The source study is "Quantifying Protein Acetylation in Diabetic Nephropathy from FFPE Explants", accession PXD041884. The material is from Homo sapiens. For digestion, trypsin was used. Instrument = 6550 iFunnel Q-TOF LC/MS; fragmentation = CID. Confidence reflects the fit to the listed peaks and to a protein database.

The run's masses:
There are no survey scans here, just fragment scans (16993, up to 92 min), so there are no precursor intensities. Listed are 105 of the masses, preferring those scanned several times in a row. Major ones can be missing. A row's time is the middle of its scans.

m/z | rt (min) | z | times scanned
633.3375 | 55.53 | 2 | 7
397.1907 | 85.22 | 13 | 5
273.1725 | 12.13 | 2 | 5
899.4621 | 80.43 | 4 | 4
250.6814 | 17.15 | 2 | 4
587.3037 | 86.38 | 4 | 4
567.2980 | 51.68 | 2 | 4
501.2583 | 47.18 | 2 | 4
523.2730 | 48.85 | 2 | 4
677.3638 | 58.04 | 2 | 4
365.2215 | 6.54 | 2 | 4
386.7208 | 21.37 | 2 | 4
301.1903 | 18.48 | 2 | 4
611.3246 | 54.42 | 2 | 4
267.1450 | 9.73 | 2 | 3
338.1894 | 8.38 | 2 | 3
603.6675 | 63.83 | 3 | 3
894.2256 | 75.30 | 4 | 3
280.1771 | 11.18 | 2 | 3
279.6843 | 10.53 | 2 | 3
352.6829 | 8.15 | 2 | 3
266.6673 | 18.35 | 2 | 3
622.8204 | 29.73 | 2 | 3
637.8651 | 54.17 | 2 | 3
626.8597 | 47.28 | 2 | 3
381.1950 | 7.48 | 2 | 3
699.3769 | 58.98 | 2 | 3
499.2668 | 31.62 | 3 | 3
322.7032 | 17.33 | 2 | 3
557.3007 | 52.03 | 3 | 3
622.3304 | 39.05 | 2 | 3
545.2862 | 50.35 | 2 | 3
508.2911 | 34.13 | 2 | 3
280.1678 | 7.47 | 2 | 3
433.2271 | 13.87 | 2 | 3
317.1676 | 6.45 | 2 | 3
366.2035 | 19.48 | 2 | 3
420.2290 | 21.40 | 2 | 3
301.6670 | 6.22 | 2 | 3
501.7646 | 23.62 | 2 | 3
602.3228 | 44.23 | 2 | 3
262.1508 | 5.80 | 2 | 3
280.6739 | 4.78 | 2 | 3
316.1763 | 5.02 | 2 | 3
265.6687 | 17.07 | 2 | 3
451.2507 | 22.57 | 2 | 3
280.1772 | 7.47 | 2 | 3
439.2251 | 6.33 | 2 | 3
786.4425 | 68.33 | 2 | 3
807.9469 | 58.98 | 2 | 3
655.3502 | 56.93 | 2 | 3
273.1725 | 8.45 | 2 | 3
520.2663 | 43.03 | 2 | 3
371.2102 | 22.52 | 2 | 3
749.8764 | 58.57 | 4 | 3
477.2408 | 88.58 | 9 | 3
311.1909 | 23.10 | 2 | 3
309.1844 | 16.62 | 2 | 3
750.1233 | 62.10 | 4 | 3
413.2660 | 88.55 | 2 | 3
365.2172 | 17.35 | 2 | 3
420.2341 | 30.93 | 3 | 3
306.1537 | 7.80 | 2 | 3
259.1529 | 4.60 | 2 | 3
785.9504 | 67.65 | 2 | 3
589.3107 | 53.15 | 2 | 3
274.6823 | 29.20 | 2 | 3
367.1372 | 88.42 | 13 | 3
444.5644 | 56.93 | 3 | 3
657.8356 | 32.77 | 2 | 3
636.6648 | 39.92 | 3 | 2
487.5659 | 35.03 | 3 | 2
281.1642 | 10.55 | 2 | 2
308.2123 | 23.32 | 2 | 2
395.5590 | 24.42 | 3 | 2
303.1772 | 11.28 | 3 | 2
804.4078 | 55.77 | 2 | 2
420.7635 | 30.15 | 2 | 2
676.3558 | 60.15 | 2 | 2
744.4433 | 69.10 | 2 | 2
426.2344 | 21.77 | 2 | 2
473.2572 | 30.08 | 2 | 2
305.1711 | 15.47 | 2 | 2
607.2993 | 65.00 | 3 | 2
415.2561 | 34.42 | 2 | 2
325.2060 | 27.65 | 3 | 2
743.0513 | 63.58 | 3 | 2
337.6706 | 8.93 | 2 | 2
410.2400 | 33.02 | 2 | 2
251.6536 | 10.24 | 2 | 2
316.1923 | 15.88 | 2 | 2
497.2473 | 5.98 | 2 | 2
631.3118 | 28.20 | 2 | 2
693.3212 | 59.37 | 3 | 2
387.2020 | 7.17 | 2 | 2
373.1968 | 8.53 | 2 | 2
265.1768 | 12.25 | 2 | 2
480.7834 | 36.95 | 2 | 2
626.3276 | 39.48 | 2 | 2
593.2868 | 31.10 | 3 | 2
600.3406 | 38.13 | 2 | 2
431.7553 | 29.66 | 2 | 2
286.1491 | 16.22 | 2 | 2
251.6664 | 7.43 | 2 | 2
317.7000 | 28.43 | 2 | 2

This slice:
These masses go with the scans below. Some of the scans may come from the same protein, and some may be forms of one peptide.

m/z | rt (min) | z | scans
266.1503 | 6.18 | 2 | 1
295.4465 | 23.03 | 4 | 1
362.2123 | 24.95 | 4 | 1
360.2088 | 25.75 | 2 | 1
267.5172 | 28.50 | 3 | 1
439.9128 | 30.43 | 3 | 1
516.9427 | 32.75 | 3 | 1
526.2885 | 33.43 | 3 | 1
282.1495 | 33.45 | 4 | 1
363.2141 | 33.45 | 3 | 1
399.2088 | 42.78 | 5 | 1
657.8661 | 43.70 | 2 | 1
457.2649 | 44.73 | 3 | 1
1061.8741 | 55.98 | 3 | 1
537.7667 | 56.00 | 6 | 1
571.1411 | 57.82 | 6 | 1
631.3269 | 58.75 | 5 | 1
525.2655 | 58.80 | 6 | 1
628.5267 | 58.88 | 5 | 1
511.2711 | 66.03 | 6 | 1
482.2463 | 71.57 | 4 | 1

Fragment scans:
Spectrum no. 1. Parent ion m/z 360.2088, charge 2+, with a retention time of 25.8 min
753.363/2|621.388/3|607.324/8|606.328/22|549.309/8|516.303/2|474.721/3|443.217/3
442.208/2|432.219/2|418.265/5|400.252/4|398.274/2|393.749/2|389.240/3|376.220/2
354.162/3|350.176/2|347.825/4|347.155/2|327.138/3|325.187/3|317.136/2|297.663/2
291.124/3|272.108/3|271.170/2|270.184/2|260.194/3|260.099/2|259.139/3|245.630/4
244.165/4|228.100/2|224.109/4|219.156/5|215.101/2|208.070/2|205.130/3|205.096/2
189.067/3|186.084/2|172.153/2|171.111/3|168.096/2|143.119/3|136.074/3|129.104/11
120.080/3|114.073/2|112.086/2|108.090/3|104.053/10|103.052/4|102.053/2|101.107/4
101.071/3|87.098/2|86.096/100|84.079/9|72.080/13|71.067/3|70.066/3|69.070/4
Top hit: IGMASIK (prob. 90%)
Source protein: Long-chain fatty acid transport protein 2 (SLC27A2, O14975)
Identified fragments: y2 260.194; y4 418.265; y5 549.309; y6 606.328; b2 171.111; y1-H2O 129.104; y4-H2O 400.252; b5-H2O 442.208; a2 143.119; int GM 189.067; L/I immonium 86.096; K immonium 101.107; M immonium 104.053; L/I immonium M+1 87.098

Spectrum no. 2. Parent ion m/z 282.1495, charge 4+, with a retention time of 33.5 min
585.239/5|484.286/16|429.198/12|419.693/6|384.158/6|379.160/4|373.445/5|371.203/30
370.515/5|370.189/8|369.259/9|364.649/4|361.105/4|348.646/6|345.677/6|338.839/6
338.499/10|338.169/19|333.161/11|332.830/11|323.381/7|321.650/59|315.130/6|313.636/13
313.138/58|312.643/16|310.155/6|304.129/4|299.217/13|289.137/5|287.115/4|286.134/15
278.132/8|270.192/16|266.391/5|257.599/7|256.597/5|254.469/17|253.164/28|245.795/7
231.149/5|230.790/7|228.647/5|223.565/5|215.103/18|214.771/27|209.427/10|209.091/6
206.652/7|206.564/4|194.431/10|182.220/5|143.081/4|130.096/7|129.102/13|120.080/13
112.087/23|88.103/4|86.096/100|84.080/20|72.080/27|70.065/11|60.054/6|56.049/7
Top hit: none found

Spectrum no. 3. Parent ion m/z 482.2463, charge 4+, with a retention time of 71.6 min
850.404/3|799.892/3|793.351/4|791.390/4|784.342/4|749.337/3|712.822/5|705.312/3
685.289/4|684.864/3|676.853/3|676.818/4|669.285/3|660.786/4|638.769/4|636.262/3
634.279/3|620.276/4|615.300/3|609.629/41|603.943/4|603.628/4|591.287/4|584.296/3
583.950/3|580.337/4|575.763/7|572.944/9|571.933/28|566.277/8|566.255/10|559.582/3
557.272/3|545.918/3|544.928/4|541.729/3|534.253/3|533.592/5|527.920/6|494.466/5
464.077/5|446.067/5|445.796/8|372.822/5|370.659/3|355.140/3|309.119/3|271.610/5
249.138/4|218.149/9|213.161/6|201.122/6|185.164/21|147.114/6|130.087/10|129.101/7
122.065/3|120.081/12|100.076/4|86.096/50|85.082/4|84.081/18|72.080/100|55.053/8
Top hit: unidentified

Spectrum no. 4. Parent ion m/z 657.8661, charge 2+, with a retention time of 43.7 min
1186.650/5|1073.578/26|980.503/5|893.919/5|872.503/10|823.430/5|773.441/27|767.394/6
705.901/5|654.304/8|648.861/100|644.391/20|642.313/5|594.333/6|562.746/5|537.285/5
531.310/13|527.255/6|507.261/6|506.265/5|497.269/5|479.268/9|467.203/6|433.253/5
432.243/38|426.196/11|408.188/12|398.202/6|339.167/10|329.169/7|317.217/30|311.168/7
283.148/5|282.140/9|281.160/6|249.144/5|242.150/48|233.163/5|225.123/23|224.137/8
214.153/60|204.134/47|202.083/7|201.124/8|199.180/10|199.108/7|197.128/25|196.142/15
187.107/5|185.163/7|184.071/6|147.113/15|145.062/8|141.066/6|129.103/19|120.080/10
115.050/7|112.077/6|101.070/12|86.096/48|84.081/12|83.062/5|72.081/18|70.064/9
Top hit: QLGGSVELVDIGK (prob. 99%)
Source protein: Cytosolic non-specific dipeptidase (CNDP2, Q96KP4)
Identified fragments: y1 147.113; y2 204.134; y3 317.217; y4 432.243; y5 531.310; y6 644.391; y7 773.441; y8 872.503; y11 1073.578; y11^2 537.285; y12 1186.650; b2 242.150; y1-H2O 129.103; y2-NH3 187.107; b2-H2O 224.137; b2-NH3 225.123; b3-H2O 281.160; b3-NH3 282.140; b4-NH3 339.167; b5-NH3 426.196; b7-NH3 654.304; b8-NH3 767.394; b10-H2O 980.503; a1 101.070; a2 214.153; precursor-H2O^2 648.861; int GG 115.050; int GS 145.062; int GGS-H2O 184.071; int GGS 202.083; V immonium 72.081; K-NH3 immonium 84.081; L/I immonium 86.096

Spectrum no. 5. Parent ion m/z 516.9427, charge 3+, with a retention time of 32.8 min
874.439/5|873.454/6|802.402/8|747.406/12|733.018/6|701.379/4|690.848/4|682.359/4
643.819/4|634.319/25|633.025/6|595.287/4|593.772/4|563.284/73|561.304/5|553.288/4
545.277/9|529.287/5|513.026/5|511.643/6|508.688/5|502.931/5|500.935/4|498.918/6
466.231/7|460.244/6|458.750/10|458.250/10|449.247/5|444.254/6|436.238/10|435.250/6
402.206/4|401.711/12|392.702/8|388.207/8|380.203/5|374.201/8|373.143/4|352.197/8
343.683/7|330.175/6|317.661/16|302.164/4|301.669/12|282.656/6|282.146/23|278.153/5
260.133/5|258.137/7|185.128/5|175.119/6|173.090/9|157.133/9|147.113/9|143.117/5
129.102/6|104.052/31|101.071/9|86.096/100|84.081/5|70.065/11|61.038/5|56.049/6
Top hit: MQKEITALAPSTMK (prob. 99%)
Source protein: Actin, cytoplasmic 2 (ACTG1, P63261) (or a close relative)
Identified fragments: y1 147.113; y2 278.153; y4 466.231; y5 563.284; y5^2 282.146; y6 634.319; y6^2 317.661; y7 747.406; y7^2 374.201; y9^2 460.244; b3 388.207; b7 802.402; b7^2 401.711; b8^2 458.250; y1-H2O 129.102; y5-H2O 545.277; b7-H2O^2 392.702; b8-H2O^2 449.247; int AL-CO 157.133; int TA 173.090; int AL 185.128; P immonium 70.065; K-NH3 immonium 84.081; L/I immonium 86.096; Q immonium 101.071; M immonium 104.052; b8^2 M+1 458.750

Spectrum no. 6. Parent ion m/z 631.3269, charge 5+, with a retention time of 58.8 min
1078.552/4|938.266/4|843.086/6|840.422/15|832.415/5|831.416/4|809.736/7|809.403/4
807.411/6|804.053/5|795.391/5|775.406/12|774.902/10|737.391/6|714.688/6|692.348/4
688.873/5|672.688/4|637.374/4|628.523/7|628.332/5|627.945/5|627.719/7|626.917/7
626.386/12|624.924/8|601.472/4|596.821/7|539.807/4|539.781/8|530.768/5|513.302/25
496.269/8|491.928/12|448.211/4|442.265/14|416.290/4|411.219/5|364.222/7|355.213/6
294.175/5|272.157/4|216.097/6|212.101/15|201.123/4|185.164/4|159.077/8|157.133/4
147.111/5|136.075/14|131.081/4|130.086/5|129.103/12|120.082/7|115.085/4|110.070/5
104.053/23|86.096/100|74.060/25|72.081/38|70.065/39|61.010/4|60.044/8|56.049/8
Top hit: no peptide assigned

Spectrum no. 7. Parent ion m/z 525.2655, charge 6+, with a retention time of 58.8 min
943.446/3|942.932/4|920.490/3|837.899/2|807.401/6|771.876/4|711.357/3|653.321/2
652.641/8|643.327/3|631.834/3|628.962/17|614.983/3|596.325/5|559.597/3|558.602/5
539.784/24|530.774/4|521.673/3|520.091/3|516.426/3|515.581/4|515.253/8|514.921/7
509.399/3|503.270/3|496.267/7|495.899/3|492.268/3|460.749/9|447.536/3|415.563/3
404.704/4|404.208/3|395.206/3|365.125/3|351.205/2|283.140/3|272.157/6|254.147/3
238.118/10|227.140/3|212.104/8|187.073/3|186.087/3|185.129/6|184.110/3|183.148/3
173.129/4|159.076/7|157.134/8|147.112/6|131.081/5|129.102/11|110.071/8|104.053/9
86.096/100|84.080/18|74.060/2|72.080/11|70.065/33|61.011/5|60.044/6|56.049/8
Top hit: KVADALTNAVAHVDDMPNALSALSDLHAHK with a sodium ion in place of a proton (+21.982 Da); the site is not settled (prob. 40%); alternatively something else (prob. 60%)
Source protein: Hemoglobin subunit alpha (HBA1, P69905) (or a close relative), if the peptide is right
Identified fragments: y1 147.112; y1^2 74.060; y4 492.268; y7 807.401; y7^2 404.208; y8 920.490; y8^2 460.749; y9^2 496.267; y10^2 539.784; y12^2 631.834; b12^2 596.325; b15^2 771.876; b15^3 514.921; b16^3 558.602; b18^2 942.932; b18^3 628.962; b19^3 652.641; y1-H2O 129.102; y4-NH3^2 238.118; y7-H2O^2 395.206; y10-H2O^2 530.774; int SA-CO 131.081; int AL-CO 157.134; int SA 159.076; int AL 185.129; int NA 186.087; int PN 212.104; int ALS-H2O 254.147; int ALS 272.157; int PNA 283.140; S immonium 60.044; P immonium 70.065; V immonium 72.080; K-NH3 immonium 84.080; L/I immonium 86.096; M immonium 104.053; H immonium 110.071; b15^3 M+1 515.253

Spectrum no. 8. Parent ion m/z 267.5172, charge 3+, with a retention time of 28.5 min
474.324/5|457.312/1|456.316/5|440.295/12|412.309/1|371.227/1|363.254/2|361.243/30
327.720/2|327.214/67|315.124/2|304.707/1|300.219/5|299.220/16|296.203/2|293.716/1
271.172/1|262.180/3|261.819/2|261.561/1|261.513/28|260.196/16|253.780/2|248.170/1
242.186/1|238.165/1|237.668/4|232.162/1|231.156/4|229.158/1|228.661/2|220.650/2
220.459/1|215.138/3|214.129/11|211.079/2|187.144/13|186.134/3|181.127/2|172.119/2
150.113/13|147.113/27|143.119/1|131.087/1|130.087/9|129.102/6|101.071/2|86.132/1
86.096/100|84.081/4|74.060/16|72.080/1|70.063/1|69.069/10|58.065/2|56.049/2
Top hit: RGILTLK (prob. 98%)
Source protein: Actin, cytoplasmic 2 (ACTG1, P63261) (or a close relative)
Identified fragments: y1 147.113; y1^2 74.060; y2 260.196; y3 361.243; y3^2 181.127; y4 474.324; y4^2 237.668; b2 214.129; b3 327.214; b4 440.295; b4^2 220.650; b5^2 271.172; b6^2 327.720; y1-H2O 129.102; y1-NH3 130.087; y2-H2O 242.186; y3-H2O^2 172.119; y4-H2O 456.316; y4-H2O^2 228.661; y4-NH3^2 229.158; a2 186.134; a3 299.220; precursor-H2O^3 261.513; int LT-CO 187.144; int LT 215.138; K-NH3 immonium 84.081; L/I immonium 86.096

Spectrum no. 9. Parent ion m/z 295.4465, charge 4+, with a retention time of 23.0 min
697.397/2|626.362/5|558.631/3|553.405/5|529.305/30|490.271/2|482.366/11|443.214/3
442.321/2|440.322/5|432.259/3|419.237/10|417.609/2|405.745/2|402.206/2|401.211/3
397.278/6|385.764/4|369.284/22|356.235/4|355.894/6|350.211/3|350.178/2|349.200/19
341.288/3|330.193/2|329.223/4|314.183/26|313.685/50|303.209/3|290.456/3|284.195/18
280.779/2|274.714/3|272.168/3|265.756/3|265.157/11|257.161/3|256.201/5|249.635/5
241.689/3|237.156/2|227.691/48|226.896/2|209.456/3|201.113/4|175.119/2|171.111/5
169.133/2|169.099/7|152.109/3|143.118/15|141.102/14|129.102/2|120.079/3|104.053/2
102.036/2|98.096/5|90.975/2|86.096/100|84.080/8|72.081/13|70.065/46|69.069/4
Top hit: IK(me)IIAPPERK (prob. 90%)
Source protein: Actin, cytoplasmic 2 (ACTG1, P63261) (or a close relative)
Identified fragments: y2 303.209; y2^2 152.109; y3 432.259; y4 529.305; y4^2 265.157; y5 626.362; y5^2 313.685; y5^3 209.456; y6 697.397; y6^2 349.200; y7^2 405.745; y9^3 355.894; b2 256.201; b3 369.284; b4 482.366; b4^2 241.689; b5 553.405; y1-H2O 129.102; a3 341.288; int K(me)IIA 440.322; P immonium 70.065; K-NH3 immonium 84.080; L/I immonium 86.096

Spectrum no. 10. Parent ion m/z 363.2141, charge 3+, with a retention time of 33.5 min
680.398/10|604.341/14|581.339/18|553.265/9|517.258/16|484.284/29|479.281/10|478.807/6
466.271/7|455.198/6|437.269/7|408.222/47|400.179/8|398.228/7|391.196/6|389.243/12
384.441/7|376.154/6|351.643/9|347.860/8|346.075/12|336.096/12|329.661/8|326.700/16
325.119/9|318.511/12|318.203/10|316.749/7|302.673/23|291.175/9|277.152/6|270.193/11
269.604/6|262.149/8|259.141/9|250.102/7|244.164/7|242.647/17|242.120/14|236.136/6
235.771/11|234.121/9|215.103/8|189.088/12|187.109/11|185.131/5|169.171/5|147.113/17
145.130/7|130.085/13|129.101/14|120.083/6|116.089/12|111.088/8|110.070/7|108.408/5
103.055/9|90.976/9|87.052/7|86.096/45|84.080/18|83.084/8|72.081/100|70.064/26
Top hit: LRVDPVNFK (prob. 99%)
Source protein: Hemoglobin subunit alpha (HBA1, P69905) (or a close relative)
Identified fragments: y1 147.113; y3 408.222; y5 604.341; y5^2 302.673; b2 270.193; b3^2 185.131; b4 484.284; b4^2 242.647; b5 581.339; b5^2 291.175; b6 680.398; y1-H2O 129.101; y1-NH3 130.085; y2-NH3 277.152; y3-NH3 391.196; b4-H2O 466.271; int VD 215.103; P immonium 70.064; V immonium 72.081; K-NH3 immonium 84.080; L/I immonium 86.096; F immonium 120.083

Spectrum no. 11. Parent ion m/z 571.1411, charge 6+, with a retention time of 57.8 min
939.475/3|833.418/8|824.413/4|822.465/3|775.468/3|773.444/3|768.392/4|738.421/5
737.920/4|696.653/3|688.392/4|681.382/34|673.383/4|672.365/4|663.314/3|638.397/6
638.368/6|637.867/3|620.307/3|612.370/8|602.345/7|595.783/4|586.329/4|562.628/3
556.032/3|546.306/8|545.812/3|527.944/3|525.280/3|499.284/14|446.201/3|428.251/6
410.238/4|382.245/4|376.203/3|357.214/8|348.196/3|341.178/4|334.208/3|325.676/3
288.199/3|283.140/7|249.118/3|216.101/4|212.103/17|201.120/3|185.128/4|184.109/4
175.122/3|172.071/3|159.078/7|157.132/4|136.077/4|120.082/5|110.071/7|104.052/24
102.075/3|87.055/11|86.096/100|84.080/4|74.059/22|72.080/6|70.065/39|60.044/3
Top hit: K(me)VADALTNAVAHVDDMPNALSALSDLHAHK(me)LR (prob. 30%); alternatively KVAD(me)ALTNAVAHVDDMPNALSALSDLHAHK(me)LR (prob. 5%); alternatively something else (prob. 65%)
These differ only in where the modification sits.
Source protein: Hemoglobin subunit alpha (HBA1, P69905) (or a close relative), if the peptide is right
Identified fragments (first sequence): y1 175.122; y2 288.199; y5 638.397; y6 775.468; y9^2 545.812; y10^2 602.345; y11^2 637.867; y12^2 681.382; y13^2 737.920; y14^2 773.444; y16^3 586.329; b4 428.251; b5 499.284; b6 612.370; b7^2 357.214; b16^2 833.418; b4-H2O 410.238; b16-H2O^2 824.413; int AL-CO 157.132; int PN-CO 184.109; int AL 185.128; int PN 212.103; int PNA 283.140; S immonium 60.044; P immonium 70.065; V immonium 72.080; T immonium 74.059; L/I immonium 86.096; N immonium 87.055; M immonium 104.052; H immonium 110.071; y13^2 M+1 738.421

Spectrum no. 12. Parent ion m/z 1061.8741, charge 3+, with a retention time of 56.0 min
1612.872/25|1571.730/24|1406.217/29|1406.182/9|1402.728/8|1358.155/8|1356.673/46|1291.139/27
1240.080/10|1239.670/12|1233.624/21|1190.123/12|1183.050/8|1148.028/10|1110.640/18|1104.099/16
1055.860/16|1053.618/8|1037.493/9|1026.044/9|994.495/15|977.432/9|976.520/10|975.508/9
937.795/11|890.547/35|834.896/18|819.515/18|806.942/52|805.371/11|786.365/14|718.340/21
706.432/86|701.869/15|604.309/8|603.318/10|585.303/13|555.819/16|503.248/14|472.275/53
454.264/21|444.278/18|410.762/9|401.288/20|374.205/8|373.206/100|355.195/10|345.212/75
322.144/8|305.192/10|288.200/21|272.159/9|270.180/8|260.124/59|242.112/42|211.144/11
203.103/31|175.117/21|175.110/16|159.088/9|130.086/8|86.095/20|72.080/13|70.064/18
Top hit: TTGIVMDSGDGVTHTVPIYEGYALPHAILR (prob. 99%)
Source protein: Actin, cytoplasmic 2 (ACTG1, P63261) (or a close relative)
Identified fragments: y1 175.117; y2 288.200; y3 401.288; y5^2 305.192; y6 706.432; y7 819.515; y8 890.547; y9 1053.618; y10 1110.640; y10^2 555.819; y11 1239.670; y12 1402.728; y12^2 701.869; y14 1612.872; y14^2 806.942; y18^2 1026.044; y20^2 1104.099; y22^2 1190.123; y23^2 1233.624; y24^2 1291.139; y26^2 1406.217; b2 203.103; b3 260.124; b4 373.206; b5 472.275; b6 603.318; b7 718.340; b8 805.371; b10 977.432; b16 1571.730; b16^2 786.365; b17^2 834.896; b20^2 1037.493; b23^2 1183.050; b26^2 1356.673; y6-NH3^2 345.212; b3-H2O 242.112; b4-H2O 355.195; b5-H2O 454.264; b6-H2O 585.303; a2 175.110; a5 444.278; precursor-H2O^3 1055.860; int PI 211.144; int GIV 270.180; int TGI 272.159; int PIY 374.205; int PIYE 503.248; P immonium 70.064; V immonium 72.080; L/I immonium 86.095

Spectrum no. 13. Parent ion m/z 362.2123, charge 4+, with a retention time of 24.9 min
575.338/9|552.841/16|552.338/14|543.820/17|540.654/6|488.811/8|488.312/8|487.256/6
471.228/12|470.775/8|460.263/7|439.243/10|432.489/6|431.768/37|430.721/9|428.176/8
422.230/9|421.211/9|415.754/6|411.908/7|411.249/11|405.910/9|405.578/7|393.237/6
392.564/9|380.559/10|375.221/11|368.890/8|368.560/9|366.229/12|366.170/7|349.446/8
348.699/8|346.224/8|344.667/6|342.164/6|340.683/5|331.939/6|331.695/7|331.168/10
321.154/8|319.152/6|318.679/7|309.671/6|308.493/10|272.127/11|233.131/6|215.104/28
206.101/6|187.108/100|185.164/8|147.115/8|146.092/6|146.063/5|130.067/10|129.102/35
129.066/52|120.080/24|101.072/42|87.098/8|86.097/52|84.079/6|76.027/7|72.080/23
Top hit: DVGAQILLHSHKK (prob. 99%)
Source protein: Cytosolic non-specific dipeptidase (CNDP2, Q96KP4)
Identified fragments: y1 147.115; y5^2 318.679; y6^2 375.221; y7^2 431.768; y8^2 488.312; y9^2 552.338; y9^3 368.560; y11^3 411.249; b2 215.104; b3 272.127; b5 471.228; y1-H2O 129.102; y9-NH3^2 543.820; a2 187.108; int GA 129.066; V immonium 72.080; L/I immonium 86.097; Q immonium 101.072; y8^2 M+1 488.811; y9^2 M+1 552.841

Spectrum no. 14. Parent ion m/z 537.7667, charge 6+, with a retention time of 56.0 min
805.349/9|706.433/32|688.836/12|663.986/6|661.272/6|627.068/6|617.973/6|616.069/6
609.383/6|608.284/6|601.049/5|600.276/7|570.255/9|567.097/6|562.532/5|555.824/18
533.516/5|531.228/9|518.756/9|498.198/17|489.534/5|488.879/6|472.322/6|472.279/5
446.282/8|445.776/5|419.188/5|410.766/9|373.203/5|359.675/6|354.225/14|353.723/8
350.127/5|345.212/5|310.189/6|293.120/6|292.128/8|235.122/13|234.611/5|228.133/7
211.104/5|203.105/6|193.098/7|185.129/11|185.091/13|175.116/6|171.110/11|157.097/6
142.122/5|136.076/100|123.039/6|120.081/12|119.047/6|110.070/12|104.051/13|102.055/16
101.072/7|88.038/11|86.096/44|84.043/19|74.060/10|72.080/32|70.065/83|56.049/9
Top hit: TTGIVMDSGDGVTHTVPIYEGYALPHAILR + a calcium ion in place of two protons (+37.947 Da) (site open) (prob. 40%); alternatively something else (prob. 60%)
Source protein: Actin, cytoplasmic 2 (ACTG1, P63261) (or a close relative), if the peptide is right
Identified fragments: y1 175.116; y4 472.322; y5 609.383; y6 706.433; y6^2 353.723; y8^2 445.776; y10^2 555.824; b2 203.105; b4 373.203; b5 472.279; b16^2 805.349; y6-NH3^2 345.212; b2-H2O 185.091; a1 74.060; int GV 157.097; int AL 185.129; int GYA 292.128; P immonium 70.065; V immonium 72.080; E-H2O immonium 84.043; L/I immonium 86.096; D immonium 88.038; E immonium 102.055; M immonium 104.051; H immonium 110.070; Y immonium 136.076

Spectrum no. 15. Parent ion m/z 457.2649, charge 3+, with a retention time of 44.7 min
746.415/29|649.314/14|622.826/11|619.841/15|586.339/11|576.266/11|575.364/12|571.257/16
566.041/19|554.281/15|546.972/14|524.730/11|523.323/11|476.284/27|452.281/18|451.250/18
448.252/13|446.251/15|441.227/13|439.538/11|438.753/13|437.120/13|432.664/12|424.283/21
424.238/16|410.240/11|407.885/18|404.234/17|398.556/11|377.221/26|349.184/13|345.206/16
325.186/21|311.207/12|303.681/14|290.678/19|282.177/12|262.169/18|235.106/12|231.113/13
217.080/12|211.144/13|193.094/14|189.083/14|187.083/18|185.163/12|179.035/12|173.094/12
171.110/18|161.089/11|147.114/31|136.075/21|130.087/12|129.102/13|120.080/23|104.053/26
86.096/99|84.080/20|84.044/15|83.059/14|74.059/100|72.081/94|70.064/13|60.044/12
Top hit: LGPALATGNVVVMK (prob. 99%)
Source protein: Aldehyde dehydrogenase, mitochondrial (ALDH2, P05091)
Identified fragments: y1 147.114; y1^2 74.059; y3 377.221; y4 476.284; y5 575.364; y6^2 345.206; y7 746.415; y8^2 424.238; b2 171.110; b5 452.281; b6 523.323; y1-H2O 129.102; y1-NH3 130.087; y9-NH3^2 451.250; y13-H2O^2 619.841; P immonium 70.064; V immonium 72.081; K-NH3 immonium 84.080; L/I immonium 86.096; M immonium 104.053

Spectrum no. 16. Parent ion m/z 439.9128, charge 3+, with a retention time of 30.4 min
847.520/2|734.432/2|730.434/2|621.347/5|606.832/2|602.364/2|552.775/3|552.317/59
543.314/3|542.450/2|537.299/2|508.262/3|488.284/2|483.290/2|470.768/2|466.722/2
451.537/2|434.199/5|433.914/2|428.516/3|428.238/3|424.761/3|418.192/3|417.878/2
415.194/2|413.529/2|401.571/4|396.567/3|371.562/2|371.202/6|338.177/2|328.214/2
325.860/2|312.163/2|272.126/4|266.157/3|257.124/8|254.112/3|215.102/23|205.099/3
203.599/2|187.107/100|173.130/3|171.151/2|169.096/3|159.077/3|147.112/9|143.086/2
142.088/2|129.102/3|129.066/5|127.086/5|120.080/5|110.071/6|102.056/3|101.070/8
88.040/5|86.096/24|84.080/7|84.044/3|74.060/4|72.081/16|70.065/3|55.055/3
Against scan 13, the neutral mass is about 128.10 Da lighter. Recurring here: scan 13's b2, b3 and y1. Moved by the same mass, divided by the ion's charge: scan 13's y9^2 to 488.284 (y8^2 here).
Top hit: DVGAQILLHSHK (prob. 99%)
Source protein: Cytosolic non-specific dipeptidase (CNDP2, Q96KP4)
Identified fragments: y1 147.112; y1^2 74.060; y3 371.202; y4 508.262; y5 621.347; y6 734.432; y7 847.520; y8^2 488.284; y10^2 552.317; y11^3 401.571; b2 215.102; b3 272.126; y1-H2O 129.102; y10-H2O^2 543.314; b3-H2O 254.112; a1 88.040; a2 187.107; precursor-H2O^3 433.914; int GA 129.066; int GAQ 257.124; V immonium 72.081; Q-NH3 immonium 84.044; K-NH3 immonium 84.080; L/I immonium 86.096; Q immonium 101.070; H immonium 110.071

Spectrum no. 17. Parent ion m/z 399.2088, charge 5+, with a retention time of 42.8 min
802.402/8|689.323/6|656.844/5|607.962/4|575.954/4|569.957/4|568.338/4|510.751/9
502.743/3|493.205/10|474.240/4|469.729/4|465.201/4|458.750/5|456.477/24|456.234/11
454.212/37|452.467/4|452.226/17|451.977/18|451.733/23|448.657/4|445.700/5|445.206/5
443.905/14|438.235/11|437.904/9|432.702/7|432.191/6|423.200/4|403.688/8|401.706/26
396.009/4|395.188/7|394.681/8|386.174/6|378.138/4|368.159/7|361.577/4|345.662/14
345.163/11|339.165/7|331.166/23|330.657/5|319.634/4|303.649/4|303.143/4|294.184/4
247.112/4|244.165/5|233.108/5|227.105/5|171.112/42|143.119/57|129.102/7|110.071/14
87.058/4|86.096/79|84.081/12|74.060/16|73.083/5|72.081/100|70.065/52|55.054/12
Top hit: not identified

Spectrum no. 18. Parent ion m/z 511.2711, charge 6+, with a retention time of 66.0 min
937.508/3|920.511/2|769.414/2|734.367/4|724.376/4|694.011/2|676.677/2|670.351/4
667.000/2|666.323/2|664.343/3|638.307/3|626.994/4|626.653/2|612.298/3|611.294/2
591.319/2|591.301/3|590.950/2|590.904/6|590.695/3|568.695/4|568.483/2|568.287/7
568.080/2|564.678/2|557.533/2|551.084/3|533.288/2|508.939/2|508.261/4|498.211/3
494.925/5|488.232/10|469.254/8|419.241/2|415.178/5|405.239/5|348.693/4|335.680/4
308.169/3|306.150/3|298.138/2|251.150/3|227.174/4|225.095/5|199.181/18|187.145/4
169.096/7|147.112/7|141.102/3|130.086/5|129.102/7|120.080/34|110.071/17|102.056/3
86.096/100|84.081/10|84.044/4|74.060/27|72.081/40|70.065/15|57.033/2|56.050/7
Top hit: unidentified

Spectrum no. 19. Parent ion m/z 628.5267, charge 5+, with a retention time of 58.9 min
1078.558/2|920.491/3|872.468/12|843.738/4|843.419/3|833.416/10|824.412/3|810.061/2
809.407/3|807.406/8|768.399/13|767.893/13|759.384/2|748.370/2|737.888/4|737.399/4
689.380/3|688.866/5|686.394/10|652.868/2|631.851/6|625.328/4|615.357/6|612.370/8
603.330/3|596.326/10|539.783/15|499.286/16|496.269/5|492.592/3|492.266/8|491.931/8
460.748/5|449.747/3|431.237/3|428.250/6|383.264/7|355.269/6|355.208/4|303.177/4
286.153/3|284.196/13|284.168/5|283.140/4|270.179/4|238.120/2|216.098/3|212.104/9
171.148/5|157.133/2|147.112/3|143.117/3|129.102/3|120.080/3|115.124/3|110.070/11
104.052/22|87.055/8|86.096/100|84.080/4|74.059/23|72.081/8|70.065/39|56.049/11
Top hit: unidentified

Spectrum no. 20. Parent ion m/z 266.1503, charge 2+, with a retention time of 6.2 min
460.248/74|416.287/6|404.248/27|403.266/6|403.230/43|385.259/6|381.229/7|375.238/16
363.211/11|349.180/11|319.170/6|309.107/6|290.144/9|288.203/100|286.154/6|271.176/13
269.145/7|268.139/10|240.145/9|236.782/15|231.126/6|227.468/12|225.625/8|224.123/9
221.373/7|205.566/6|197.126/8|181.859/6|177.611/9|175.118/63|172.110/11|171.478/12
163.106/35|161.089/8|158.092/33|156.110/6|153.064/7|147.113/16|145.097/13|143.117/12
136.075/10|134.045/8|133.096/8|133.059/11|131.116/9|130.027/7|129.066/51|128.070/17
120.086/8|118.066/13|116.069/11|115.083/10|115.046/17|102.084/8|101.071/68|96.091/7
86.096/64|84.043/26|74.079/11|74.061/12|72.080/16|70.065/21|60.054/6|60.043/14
Top hit: unknown

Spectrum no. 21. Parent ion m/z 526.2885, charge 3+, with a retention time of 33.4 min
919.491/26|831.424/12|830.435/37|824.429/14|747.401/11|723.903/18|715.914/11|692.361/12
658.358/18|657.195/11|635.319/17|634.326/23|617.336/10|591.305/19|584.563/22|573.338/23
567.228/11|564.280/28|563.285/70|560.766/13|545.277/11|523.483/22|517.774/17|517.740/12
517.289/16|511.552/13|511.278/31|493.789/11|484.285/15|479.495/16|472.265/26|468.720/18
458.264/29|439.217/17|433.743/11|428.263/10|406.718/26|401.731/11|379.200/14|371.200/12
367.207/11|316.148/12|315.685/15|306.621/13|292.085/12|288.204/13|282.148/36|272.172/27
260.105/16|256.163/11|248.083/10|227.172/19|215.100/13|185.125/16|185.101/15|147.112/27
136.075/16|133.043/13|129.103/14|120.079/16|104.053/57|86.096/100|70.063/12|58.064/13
Relative to scan 5, the neutral mass is about 28.04 Da heavier. Shared peaks include that scan's y1, y5, y5^2, y6 and y7. Moved by the same mass, divided by the ion's charge: scan 5's b7 to 830.435, b8^2 to 472.265.
Top hit: MQK(me)E(me)ITALAPSTMK (prob. 90%)
Source protein: Actin, cytoplasmic 2 (ACTG1, P63261) (or a close relative)
Identified fragments: y1 147.112; y3 379.200; y5 563.285; y5^2 282.148; y6 634.326; y7 747.401; y9 919.491; b2 260.105; b4 545.277; b5 658.358; b7 830.435; b8^2 472.265; y1-H2O 129.103; b6-H2O^2 371.200; b7-H2O^2 406.718; b11-NH3^2 591.305; int ALA 256.163; P immonium 70.063; L/I immonium 86.096; M immonium 104.053

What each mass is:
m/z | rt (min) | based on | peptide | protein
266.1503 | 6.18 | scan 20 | unlabelled | -
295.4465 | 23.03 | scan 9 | IK(me)IIAPPERK | ACTG1 (or a close relative)
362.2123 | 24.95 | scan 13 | DVGAQILLHSHKK | CNDP2
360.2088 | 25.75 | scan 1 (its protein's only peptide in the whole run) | IGMASIK | SLC27A2 (rests on one peptide)
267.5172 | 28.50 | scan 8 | RGILTLK | ACTG1 (or a close relative)
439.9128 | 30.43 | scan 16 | DVGAQILLHSHK | CNDP2
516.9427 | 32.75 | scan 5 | MQKEITALAPSTMK | ACTG1 (or a close relative)
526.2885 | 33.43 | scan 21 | MQK(me)E(me)ITALAPSTMK | ACTG1 (or a close relative)
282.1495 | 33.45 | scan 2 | unlabelled | -
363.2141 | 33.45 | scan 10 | LRVDPVNFK | HBA1 (or a close relative)
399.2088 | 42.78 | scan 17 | unlabelled | -
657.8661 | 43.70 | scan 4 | QLGGSVELVDIGK | CNDP2
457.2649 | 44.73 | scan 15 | LGPALATGNVVVMK | ALDH2
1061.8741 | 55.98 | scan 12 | TTGIVMDSGDGVTHTVPIYEGYALPHAILR | ACTG1 (or a close relative)
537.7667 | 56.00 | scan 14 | TTGIVMDSGDGVTHTVPIYEGYALPHAILR plus a calcium ion in place of two protons (+37.947 Da), site not determined (only a guess) | ACTG1 (or a close relative), if the peptide is right
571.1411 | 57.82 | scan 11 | K(me)VADALTNAVAHVDDMPNALSALSDLHAHK(me)LR (only a guess) | HBA1 (or a close relative), if the peptide is right
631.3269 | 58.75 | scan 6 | unlabelled | -
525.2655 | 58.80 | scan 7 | KVADALTNAVAHVDDMPNALSALSDLHAHK, carrying a sodium ion in place of a proton (+21.982 Da) at an undetermined site (only a guess) | HBA1 (or a close relative), if the peptide is right
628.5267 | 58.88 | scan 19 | unlabelled | -
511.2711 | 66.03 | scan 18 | unlabelled | -
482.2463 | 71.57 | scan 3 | unlabelled | -

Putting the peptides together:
- Scans 4, 13 and 16: 3 peptides of Cytosolic non-specific dipeptidase (CNDP2, Q96KP4). These scans cover residues 54-66 and 290-302 of its 475 residues.
- Scans 5, 8, 9, 12 and 21: 4 peptides of Actin, cytoplasmic 2 (ACTG1, P63261). These scans cover residues 62-68, 148-177 and 313-336 of its 375 residues. Each could also come from a close relative. Scan 14 may belong here too.